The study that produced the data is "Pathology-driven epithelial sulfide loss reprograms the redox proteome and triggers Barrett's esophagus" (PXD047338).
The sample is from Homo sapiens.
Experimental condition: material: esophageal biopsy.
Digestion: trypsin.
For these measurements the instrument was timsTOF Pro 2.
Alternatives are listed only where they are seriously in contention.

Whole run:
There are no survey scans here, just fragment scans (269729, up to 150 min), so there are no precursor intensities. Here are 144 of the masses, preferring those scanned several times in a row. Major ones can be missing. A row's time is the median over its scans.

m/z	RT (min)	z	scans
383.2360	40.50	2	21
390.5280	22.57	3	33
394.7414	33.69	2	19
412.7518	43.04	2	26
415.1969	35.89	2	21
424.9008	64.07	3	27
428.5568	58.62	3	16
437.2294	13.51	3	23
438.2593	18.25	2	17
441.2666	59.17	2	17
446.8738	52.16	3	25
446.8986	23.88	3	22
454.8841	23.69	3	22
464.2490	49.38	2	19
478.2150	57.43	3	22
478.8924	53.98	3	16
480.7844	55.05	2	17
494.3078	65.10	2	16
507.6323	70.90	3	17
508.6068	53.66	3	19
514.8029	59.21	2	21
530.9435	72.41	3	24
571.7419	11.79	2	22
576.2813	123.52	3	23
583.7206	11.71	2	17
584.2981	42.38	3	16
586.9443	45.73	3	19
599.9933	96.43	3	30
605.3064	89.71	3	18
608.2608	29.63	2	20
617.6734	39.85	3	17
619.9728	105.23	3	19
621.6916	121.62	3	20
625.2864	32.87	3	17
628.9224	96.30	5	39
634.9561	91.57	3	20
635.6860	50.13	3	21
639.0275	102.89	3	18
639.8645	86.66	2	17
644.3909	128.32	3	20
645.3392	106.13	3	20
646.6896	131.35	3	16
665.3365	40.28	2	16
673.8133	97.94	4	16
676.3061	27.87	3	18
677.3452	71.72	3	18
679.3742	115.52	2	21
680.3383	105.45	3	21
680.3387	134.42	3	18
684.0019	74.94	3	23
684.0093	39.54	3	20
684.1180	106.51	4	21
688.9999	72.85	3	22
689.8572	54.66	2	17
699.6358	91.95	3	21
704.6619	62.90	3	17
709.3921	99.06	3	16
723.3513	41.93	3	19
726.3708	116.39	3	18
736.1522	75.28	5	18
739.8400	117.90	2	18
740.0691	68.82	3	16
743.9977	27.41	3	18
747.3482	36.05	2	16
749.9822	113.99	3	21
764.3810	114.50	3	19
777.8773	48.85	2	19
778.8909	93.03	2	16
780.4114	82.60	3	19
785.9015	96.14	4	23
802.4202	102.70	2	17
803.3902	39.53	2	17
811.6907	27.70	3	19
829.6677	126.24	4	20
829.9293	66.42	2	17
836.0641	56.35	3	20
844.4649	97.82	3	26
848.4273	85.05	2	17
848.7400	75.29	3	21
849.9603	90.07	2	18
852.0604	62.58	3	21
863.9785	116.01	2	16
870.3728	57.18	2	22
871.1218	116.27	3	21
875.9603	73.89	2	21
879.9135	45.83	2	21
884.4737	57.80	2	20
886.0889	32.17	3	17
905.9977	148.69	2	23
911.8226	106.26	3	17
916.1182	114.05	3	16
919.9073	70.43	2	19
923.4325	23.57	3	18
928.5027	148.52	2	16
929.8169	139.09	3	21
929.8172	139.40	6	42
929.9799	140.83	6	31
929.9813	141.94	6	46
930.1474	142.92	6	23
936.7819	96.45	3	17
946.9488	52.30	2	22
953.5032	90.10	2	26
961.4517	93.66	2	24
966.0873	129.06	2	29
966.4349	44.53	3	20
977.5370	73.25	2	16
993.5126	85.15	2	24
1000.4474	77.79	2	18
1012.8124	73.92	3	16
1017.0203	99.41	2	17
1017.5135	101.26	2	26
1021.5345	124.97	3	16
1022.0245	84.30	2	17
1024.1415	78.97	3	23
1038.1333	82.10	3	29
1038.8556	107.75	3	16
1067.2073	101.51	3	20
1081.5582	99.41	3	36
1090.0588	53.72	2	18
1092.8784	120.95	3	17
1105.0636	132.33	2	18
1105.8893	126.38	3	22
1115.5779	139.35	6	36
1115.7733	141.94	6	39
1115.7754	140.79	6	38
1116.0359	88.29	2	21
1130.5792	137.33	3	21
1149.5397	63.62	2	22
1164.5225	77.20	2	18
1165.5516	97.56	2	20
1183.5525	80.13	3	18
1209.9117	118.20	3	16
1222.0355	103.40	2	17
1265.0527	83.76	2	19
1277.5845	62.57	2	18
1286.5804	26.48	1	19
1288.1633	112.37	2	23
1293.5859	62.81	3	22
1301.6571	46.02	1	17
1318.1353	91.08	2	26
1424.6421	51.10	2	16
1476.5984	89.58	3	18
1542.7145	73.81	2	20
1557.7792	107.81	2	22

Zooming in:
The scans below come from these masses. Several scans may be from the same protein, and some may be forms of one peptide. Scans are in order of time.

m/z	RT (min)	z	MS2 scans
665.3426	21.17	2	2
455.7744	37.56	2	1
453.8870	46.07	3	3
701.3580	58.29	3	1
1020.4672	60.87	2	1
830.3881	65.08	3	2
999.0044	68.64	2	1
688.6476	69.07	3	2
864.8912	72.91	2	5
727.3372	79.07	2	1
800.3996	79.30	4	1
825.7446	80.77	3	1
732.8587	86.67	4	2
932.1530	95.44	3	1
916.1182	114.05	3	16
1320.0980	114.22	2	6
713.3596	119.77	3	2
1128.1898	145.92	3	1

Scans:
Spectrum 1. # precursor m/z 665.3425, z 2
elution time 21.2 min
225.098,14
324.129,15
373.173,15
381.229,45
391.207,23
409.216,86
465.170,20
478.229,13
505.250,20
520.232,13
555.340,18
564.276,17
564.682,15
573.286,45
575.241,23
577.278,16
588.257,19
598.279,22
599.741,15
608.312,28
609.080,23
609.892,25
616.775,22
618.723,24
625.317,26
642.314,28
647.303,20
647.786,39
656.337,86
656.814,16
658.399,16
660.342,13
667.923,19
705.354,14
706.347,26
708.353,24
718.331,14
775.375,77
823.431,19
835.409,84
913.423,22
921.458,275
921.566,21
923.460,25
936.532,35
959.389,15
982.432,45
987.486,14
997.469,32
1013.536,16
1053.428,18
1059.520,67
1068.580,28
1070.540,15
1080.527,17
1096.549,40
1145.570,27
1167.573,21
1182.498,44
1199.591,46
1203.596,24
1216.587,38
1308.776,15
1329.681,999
Assigned peaks:
  921.458 y8
  1145.570 y10
  573.286 y10++
  1216.587 y11
  409.216 b4
  706.347 b7
  997.469 b9
  1096.549 b10
  564.276 y10-H2O++
  391.207 b4-H2O
  656.337 prec-H2O++
  656.814 prec-NH3++
  478.229 int QYVS
Peptide: IASHPAEQYVSK (prob. 0.99)
Protein: Collagen alpha-6(VI) chain (COL6A6, A6NMZ7)

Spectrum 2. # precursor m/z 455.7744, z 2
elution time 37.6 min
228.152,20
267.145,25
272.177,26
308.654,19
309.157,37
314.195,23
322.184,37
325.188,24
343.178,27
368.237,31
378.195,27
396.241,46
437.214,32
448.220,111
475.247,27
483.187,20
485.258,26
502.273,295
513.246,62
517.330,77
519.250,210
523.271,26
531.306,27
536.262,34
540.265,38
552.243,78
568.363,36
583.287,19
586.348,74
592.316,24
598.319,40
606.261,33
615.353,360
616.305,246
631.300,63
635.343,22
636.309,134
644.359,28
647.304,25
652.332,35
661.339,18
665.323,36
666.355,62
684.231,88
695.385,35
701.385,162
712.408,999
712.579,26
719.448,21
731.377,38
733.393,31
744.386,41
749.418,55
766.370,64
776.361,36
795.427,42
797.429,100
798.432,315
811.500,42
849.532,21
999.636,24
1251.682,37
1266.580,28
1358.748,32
Assigned peaks:
  502.273 y4
  615.353 y5
  712.408 y6
  598.319 y5-NH3
  695.385 y6-NH3
  325.188 int PLN
Peptide: VVPLNVNR (prob. 0.90)
Protein: Transmembrane protease serine 11A (TMPRSS11A, Q6ZMR5)

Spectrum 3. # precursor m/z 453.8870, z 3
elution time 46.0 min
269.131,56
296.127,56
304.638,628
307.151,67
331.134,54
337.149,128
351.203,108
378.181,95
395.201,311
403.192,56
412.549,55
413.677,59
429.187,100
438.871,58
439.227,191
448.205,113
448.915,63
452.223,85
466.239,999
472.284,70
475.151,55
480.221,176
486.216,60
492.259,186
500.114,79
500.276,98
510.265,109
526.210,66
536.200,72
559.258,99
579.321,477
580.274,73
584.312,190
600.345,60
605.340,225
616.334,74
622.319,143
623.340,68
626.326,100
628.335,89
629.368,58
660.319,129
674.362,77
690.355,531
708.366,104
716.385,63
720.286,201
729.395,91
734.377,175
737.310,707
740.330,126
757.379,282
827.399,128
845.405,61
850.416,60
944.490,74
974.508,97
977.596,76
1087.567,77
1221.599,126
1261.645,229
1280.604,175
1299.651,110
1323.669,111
Assigned peaks:
  439.227 y3
  510.265 y4
  623.340 y5
  304.638 b5++
  737.310 b6
  492.259 y4-H2O
  605.340 y5-H2O
  734.377 y6-H2O
  296.127 b5-NH3++
  720.286 b6-NH3
Peptide: ARLENEIATYR with an aluminium ion in place of three protons (+23.958 Da) (unlocalised) (prob. 0.40)
Protein: Keratin, type I cuticular Ha7 (KRT37, O76014) (or a close relative), a common contaminant, if the peptide is right

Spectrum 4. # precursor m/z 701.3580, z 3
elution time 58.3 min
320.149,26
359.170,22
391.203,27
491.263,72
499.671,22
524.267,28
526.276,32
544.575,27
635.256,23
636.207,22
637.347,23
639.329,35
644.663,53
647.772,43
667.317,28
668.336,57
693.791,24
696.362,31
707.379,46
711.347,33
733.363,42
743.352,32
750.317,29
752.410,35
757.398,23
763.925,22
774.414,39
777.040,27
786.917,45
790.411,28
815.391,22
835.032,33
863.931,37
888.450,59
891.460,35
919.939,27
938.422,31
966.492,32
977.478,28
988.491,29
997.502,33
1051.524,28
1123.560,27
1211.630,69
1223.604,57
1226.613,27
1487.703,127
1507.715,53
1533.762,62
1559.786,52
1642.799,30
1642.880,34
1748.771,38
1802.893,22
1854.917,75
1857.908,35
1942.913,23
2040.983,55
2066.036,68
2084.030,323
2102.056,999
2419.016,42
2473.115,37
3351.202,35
Assigned peaks:
  524.267 y4
  637.347 y5
  774.414 y6
  888.450 y7
  1051.524 y8
  1223.604 y10
  786.917 y13++
  667.317 b6
  526.276 b10++
  733.363 b13++
  1854.917 b16
  757.398 y6-NH3
  2102.056 prec
Peptide: TANKDHLVTAYNHLFETK (prob. 0.90)
Protein: Peptidyl-prolyl cis-trans isomerase FKBP3 (FKBP3, Q00688)

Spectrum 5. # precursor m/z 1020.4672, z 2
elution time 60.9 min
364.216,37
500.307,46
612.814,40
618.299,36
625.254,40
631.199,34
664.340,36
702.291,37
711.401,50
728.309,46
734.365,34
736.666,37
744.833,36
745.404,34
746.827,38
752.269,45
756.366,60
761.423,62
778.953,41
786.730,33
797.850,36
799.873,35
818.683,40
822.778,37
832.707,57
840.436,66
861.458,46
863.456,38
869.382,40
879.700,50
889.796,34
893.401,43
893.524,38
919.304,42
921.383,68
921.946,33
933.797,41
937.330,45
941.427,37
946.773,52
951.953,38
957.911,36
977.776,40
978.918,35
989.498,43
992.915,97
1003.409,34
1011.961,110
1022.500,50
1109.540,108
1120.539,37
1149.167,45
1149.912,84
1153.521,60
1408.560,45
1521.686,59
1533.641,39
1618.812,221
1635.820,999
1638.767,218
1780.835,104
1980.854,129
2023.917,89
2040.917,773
Assigned peaks:
  861.458 y9
  921.383 b8
  1408.560 b13
  1011.961 prec-NH3++
Peptide: EELM[Oxidation]SSDLEETAGSTSIPK (prob. 0.60)
Protein: Nucleolar protein 56 (NOP56, O00567), if the peptide is right

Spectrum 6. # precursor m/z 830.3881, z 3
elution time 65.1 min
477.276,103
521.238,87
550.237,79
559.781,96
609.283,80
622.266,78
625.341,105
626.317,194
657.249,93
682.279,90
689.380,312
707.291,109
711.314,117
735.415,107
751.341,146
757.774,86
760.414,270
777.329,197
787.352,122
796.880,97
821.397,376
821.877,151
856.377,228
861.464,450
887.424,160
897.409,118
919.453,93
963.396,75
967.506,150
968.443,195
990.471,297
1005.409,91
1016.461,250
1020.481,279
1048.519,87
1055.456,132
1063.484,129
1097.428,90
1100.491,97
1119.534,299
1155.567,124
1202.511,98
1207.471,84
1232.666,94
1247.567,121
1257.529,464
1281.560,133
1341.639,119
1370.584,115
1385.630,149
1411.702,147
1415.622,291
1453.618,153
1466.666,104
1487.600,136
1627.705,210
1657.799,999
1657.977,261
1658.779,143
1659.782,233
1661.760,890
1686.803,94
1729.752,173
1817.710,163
Assigned peaks:
  689.380 y7
  760.414 y8
  861.464 y9
  1119.534 y11
  1020.481 y19++
  821.397 b7
  968.443 b8
  1055.456 b9
  1257.529 b11
  1729.752 b15
  856.377 b15-H2O++
Peptide: SFSKEELM[Oxidation]SSDLEETAGSTSIPK (prob. 0.90)
Protein: Nucleolar protein 56 (NOP56, O00567)

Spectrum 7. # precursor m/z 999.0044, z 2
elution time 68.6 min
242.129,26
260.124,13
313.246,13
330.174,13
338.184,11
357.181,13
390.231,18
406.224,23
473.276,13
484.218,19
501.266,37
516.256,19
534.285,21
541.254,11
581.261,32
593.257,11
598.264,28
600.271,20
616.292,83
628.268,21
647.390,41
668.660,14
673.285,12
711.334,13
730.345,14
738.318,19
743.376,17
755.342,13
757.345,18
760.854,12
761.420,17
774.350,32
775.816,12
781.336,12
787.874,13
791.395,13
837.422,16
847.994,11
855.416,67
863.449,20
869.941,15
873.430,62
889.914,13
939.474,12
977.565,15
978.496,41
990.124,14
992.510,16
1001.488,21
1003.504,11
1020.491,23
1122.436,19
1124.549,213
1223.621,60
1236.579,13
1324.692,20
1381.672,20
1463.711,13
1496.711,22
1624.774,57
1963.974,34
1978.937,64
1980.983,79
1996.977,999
Assigned peaks:
  406.224 y4
  534.285 y5
  761.420 y7
  1124.549 y10
  1223.621 y11
  1324.692 y12
  1381.672 y13
  1496.711 y14
  1624.774 y15
  260.124 b3
  501.266 b5
  616.292 b6
  774.350 b8
  873.430 b9
  1020.491 b10
  1236.579 b12
  1463.711 b14
  939.474 y18-H2O++
  757.345 b8-NH3
  855.416 b9-H2O
  1996.977 prec
Peptide: TGTLQDGTVFDTNIQTSAK (prob. 0.90)
Protein: Peptidyl-prolyl cis-trans isomerase FKBP3 (FKBP3, Q00688)

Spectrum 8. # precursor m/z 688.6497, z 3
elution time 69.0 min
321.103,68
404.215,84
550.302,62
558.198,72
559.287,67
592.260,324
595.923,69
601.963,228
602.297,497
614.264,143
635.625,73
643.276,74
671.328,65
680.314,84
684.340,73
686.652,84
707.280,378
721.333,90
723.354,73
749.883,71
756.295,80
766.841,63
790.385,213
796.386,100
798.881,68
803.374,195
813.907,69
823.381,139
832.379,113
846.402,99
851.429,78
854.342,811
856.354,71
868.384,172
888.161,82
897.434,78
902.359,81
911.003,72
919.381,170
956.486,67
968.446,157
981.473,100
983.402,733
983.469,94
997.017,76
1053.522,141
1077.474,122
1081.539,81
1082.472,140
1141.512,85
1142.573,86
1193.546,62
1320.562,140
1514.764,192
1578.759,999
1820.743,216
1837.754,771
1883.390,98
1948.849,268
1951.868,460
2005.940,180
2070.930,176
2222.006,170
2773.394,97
Assigned peaks:
  592.260 y5
  707.280 y6
  854.342 y7
  983.402 y8
  1082.472 y9
  1837.754 y16
  919.381 y16++
  1081.539 b10
  1820.743 y16-NH3
  1193.546 b11-NH3
Peptide: ILNN[Deamidated]GHAFNVEFDDSQDK (prob. 0.60); ILNNGHAFN[Deamidated]VEFDDSQDK (prob. 0.15); ILN[Deamidated]NGHAFNVEFDDSQDK (prob. 0.10)
These differ only in where the modification sits.
Protein: Carbonic anhydrase 2 (CA2, P00918)

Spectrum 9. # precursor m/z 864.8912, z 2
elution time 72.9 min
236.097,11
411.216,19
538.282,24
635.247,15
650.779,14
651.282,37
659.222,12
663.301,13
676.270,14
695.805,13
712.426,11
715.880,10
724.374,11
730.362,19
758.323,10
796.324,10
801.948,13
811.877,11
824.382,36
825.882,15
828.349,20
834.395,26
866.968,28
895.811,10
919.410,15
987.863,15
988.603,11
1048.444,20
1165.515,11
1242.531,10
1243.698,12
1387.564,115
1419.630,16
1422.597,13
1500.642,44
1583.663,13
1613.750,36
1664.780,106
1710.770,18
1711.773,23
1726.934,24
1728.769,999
Assigned peaks:
  538.282 y4
  919.410 y7
  1048.444 y8
  650.779 y10++
  1387.564 y11
  1500.642 y12
  1613.750 y13
  1419.630 b12
  411.216 b4-H2O
  663.301 b6-H2O
  1728.769 prec
Peptide: DLISHDEM[Oxidation]FSDIYK (prob. 0.99)
Protein: Translationally-controlled tumor protein (TPT1, P13693)

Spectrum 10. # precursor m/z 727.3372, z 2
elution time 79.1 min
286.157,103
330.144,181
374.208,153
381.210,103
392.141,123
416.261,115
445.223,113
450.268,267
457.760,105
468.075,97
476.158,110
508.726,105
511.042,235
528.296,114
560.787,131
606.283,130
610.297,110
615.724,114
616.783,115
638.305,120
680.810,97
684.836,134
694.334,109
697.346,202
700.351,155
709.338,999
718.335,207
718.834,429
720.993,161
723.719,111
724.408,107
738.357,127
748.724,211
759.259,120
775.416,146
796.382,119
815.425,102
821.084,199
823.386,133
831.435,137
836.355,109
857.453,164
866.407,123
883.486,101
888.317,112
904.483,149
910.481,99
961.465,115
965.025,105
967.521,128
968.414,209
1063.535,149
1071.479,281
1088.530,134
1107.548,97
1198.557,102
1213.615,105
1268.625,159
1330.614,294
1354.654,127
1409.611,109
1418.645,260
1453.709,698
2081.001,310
Assigned peaks:
  866.407 y8
  606.283 y11-H2O++
  718.335 prec-H2O++
  718.834 prec-NH3++
Peptide: [Gln->pyro-Glu]-QLFTDVATGEM[Oxidation]SR (prob. 0.60)
Protein: Tetratricopeptide repeat protein 27 (TTC27, Q6P3X3), if the peptide is right

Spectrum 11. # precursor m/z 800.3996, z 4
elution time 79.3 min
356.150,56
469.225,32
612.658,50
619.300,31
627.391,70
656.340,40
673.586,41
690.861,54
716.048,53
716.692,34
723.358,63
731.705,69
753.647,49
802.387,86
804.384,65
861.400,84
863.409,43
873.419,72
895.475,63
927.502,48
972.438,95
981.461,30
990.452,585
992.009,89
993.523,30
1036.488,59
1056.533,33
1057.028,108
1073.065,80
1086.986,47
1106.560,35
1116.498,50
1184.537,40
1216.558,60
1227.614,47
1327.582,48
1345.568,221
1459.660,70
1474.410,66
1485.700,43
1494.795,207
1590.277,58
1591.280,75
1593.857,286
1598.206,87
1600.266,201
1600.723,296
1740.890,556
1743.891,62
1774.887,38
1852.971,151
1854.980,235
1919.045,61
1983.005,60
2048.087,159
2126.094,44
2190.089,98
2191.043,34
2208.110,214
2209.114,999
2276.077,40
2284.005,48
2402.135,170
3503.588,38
Assigned peaks:
  627.391 y5
  1494.795 y12
  1593.857 y13
  1740.890 y14
  927.502 y15++
  1983.005 y16
  992.009 y16++
  1056.533 y17++
  2209.114 y18
  804.384 b7
  861.400 b8
  990.452 b9
  1216.558 b11
  1345.568 b12
  972.438 b9-H2O
  1327.582 b12-H2O
  469.225 int PEEL
Peptide: KLNFN[Deamidated]GEGEPEELM[Oxidation]VDNWRPAQPLKNR (prob. 0.70); KLN[Deamidated]FNGEGEPEELM[Oxidation]VDNWRPAQPLKNR (prob. 0.15)
These differ only in where the modification sits.
Protein: Carbonic anhydrase 2 (CA2, P00918)

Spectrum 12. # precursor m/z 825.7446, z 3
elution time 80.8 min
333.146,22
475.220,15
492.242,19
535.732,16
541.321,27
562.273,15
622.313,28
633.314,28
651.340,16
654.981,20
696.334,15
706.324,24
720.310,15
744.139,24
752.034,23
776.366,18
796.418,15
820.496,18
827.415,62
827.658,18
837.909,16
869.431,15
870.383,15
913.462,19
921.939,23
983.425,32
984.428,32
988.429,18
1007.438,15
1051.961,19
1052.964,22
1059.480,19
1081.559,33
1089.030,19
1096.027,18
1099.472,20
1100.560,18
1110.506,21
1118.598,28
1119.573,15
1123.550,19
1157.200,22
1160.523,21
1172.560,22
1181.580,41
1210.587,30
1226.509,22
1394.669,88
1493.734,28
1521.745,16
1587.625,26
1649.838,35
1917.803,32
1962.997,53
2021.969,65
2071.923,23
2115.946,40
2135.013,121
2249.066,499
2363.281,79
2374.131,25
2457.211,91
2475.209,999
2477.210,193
Assigned peaks:
  633.314 y11++
  1394.669 y12
  1493.734 y13
  913.462 y16++
  2135.013 y19
  2249.066 y20
  1181.580 y21++
  1081.559 b10
  1210.587 b11
  1917.803 b17
  1100.560 y10-H2O
  869.431 y15-NH3++
  1059.480 y19-NH3++
  1172.560 y21-H2O++
  2475.209 prec
Peptide: ILNN[Deamidated]GHAFNVEFDDSQDKAVLK (prob. 0.50); ILN[Deamidated]NGHAFNVEFDDSQDKAVLK (prob. 0.05)
These differ only in where the modification sits.
Protein: Carbonic anhydrase 2 (CA2, P00918), if the peptide is right

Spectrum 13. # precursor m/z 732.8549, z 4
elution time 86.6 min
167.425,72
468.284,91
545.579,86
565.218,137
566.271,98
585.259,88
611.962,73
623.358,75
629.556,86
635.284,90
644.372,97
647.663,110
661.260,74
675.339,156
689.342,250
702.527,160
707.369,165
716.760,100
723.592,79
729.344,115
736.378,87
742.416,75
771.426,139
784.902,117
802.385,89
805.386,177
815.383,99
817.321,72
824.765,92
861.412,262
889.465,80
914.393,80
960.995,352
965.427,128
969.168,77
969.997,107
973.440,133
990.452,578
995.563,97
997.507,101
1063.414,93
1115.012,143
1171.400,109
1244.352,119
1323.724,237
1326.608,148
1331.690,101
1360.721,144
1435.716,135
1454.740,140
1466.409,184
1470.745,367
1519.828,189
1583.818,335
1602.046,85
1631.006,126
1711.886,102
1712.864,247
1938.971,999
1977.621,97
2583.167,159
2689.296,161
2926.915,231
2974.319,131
Assigned peaks:
  995.563 y8
  1323.724 y11
  1470.745 y12
  1583.818 y13
  1712.864 y14
  1938.971 y16
  969.997 y16++
  675.339 b6
  861.412 b8
  990.452 b9
  815.383 b21+++
  468.284 y4-NH3
  1519.828 y13-CH4SO
  960.995 y16-H2O++
  973.440 b9-NH3
  1326.608 b23-NH3++
Peptide: KLNFN[Deamidated]GEGEPEELM[Oxidation]VDNWRPAQPLK (prob. 0.65); KLN[Deamidated]FNGEGEPEELM[Oxidation]VDNWRPAQPLK (prob. 0.15)
These differ only in where the modification sits.
Protein: Carbonic anhydrase 2 (CA2, P00918)

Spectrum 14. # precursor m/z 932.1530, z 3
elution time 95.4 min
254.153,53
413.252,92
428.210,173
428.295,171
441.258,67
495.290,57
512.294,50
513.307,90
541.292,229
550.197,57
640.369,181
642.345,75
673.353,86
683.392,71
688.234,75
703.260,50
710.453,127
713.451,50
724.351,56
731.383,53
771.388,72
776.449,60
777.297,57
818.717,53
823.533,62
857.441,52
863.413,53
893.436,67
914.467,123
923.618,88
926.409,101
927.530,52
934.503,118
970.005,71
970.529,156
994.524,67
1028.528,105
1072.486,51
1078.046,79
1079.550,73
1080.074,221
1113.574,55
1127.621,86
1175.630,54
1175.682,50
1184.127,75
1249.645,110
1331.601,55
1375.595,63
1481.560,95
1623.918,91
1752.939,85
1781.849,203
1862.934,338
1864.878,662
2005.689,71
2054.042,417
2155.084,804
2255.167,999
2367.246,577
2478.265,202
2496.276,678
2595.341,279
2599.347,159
Assigned peaks:
  428.295 y4
  710.453 y7
  823.533 y8
  1623.918 y15
  1752.939 y16
  970.005 y18++
  2054.042 y19
  2155.084 y20
  1078.046 y20++
  2367.246 y22
  1184.127 y22++
  2496.276 y23
  2595.341 y24
  428.210 b4
  541.292 b5
  640.369 b6
  1175.630 y22-NH3++
  2478.265 y23-H2O
Peptide: AQVEIVTDGEEPAEM[Dioxidation]IQVLGPKPALK (prob. 0.40)
Protein: Macrophage-capping protein (CAPG, P40121), if the peptide is right

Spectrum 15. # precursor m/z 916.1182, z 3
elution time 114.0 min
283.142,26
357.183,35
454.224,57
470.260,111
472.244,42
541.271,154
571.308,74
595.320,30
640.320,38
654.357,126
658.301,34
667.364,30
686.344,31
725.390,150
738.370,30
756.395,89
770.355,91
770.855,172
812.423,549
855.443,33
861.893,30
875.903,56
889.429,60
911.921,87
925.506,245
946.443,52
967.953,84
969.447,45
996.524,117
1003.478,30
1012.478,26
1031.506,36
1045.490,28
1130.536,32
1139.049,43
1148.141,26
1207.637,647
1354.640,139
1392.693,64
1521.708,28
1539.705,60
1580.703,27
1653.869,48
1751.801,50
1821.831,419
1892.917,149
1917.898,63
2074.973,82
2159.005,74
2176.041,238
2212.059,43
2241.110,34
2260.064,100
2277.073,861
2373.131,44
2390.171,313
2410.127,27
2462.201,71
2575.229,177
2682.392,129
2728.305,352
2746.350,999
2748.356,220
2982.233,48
Assigned peaks: no ion series assigned
Peptide: no peptide assigned

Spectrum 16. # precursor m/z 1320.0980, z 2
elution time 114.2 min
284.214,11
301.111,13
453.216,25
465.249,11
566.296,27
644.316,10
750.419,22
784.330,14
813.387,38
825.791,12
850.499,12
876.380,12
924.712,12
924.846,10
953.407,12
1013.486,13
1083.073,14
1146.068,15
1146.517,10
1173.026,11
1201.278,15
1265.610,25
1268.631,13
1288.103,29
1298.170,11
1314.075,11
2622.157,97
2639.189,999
Assigned peaks:
  453.216 y3
  566.296 y4
  750.419 y6
  1265.610 y11
  813.387 b6
  876.380 y15-H2O++
  1173.026 y20-NH3++
  1288.103 prec-CH4SO++
  2639.189 prec
Peptide: NYQFFIGENM[Oxidation]NPDGM[Oxidation]VALLDYR (prob. 0.60)
Protein: Translationally-controlled tumor protein (TPT1, P13693), if the peptide is right

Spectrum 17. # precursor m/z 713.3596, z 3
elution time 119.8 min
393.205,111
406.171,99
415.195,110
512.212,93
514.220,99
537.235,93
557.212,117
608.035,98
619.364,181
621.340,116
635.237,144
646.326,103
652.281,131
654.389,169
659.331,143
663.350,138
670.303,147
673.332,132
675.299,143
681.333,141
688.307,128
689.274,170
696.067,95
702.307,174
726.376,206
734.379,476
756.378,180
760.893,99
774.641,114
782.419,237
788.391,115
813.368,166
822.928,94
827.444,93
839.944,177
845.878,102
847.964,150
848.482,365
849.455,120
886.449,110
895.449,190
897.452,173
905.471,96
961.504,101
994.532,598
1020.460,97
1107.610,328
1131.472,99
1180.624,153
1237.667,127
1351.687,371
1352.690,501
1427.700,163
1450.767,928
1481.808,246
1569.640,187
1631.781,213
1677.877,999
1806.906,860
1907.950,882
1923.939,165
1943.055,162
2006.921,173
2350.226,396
Assigned peaks:
  619.364 y5
  734.379 y6
  994.532 y8
  1107.610 y9
  1351.687 y11
  1450.767 y12
  782.419 y13++
  1677.877 y14
  1806.906 y15
  1907.950 y16
  688.307 b6
  895.449 y15-NH3++
  557.212 b5-H2O
  670.303 b6-H2O
  1352.690 y11 isotope
Peptide: ETTENLVDEIFIDSAWKK (prob. 0.99)
Protein: Transmembrane protease serine 11A (TMPRSS11A, Q6ZMR5)

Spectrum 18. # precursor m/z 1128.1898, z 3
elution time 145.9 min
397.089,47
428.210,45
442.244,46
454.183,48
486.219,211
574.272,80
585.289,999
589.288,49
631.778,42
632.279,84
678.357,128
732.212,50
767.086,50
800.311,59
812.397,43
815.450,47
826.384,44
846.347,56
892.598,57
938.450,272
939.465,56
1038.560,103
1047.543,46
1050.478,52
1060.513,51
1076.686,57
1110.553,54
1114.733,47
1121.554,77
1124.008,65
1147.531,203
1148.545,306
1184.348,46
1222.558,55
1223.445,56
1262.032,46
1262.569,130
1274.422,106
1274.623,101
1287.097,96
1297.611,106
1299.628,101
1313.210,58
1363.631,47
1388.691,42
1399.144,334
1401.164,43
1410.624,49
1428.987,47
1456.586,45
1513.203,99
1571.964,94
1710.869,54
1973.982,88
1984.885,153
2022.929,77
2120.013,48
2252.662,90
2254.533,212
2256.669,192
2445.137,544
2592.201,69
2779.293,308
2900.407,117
Assigned peaks:
  678.357 y6
  1050.478 y9
  1147.531 y10
  574.272 y10++
  1262.569 y11
  631.778 y11++
  1984.885 y17
  1124.008 y19++
  2445.137 y21
  1287.097 y22++
  1513.203 y26++
  486.219 b4
  585.289 b5
  938.450 b8
  1299.628 b11
  1973.982 b17
Peptide: DIEQVPQQPTYVQ[Deamidated]ALFDFDPQEDGELGFR (prob. 0.40); DIEQVPQQPTYVQALFDFDPQEDGELGFR isolated at M+1 (prob. 0.10)
The 1 Da shift has two readings: isotope or deamidation.
Protein: Growth factor receptor-bound protein 2 (GRB2, P62993), if the peptide is right

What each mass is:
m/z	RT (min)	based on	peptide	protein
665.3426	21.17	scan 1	IASHPAEQYVSK	COL6A6
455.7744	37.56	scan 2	VVPLNVNR	TMPRSS11A
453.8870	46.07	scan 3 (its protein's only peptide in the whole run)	ARLENEIATYR with an aluminium ion in place of three protons (+23.958 Da) (unlocalised) (only a guess)	KRT37 (or a close relative), a contaminant, if the peptide is right (rests on one peptide)
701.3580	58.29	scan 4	TANKDHLVTAYNHLFETK	FKBP3
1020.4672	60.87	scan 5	EELM[Oxidation]SSDLEETAGSTSIPK (uncertain)	NOP56, if the peptide is right
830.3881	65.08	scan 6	SFSKEELM[Oxidation]SSDLEETAGSTSIPK	NOP56
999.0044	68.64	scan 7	TGTLQDGTVFDTNIQTSAK	FKBP3
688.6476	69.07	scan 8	ILNN[Deamidated]GHAFNVEFDDSQDK (site uncertain)	CA2
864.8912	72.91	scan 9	DLISHDEM[Oxidation]FSDIYK	TPT1
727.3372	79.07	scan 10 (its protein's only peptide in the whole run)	[Gln->pyro-Glu]-QLFTDVATGEM[Oxidation]SR (uncertain)	TTC27, if the peptide is right (rests on one peptide)
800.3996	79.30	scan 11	KLNFN[Deamidated]GEGEPEELM[Oxidation]VDNWRPAQPLKNR (site uncertain)	CA2
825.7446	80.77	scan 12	ILNN[Deamidated]GHAFNVEFDDSQDKAVLK (uncertain)	CA2, if the peptide is right
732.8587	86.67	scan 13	KLNFN[Deamidated]GEGEPEELM[Oxidation]VDNWRPAQPLK (site uncertain)	CA2
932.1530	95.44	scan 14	AQVEIVTDGEEPAEM[Dioxidation]IQVLGPKPALK (only a guess)	CAPG, if the peptide is right
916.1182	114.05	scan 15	no label	-
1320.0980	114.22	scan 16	NYQFFIGENM[Oxidation]NPDGM[Oxidation]VALLDYR (uncertain)	TPT1, if the peptide is right
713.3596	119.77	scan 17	ETTENLVDEIFIDSAWKK	TMPRSS11A
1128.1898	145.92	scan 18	DIEQVPQQPTYVQ[Deamidated]ALFDFDPQEDGELGFR (only a guess)	GRB2, if the peptide is right

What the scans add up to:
- Scans 2 and 17: 2 peptides of Transmembrane protease serine 11A (TMPRSS11A, Q6ZMR5). These scans cover residues 79-96 and 179-186 of its 418 residues.
- Scans 4 and 7: 2 peptides of Peptidyl-prolyl cis-trans isomerase FKBP3 (FKBP3, Q00688). These scans cover residues 53-70 and 136-154 of its 224 residues.
- Scans 8, 11 and 13: 3 peptides of Carbonic anhydrase 2 (CA2, P00918). These scans cover residues 59-76 and 227-253 of its 260 residues. Scan 12 may belong here too.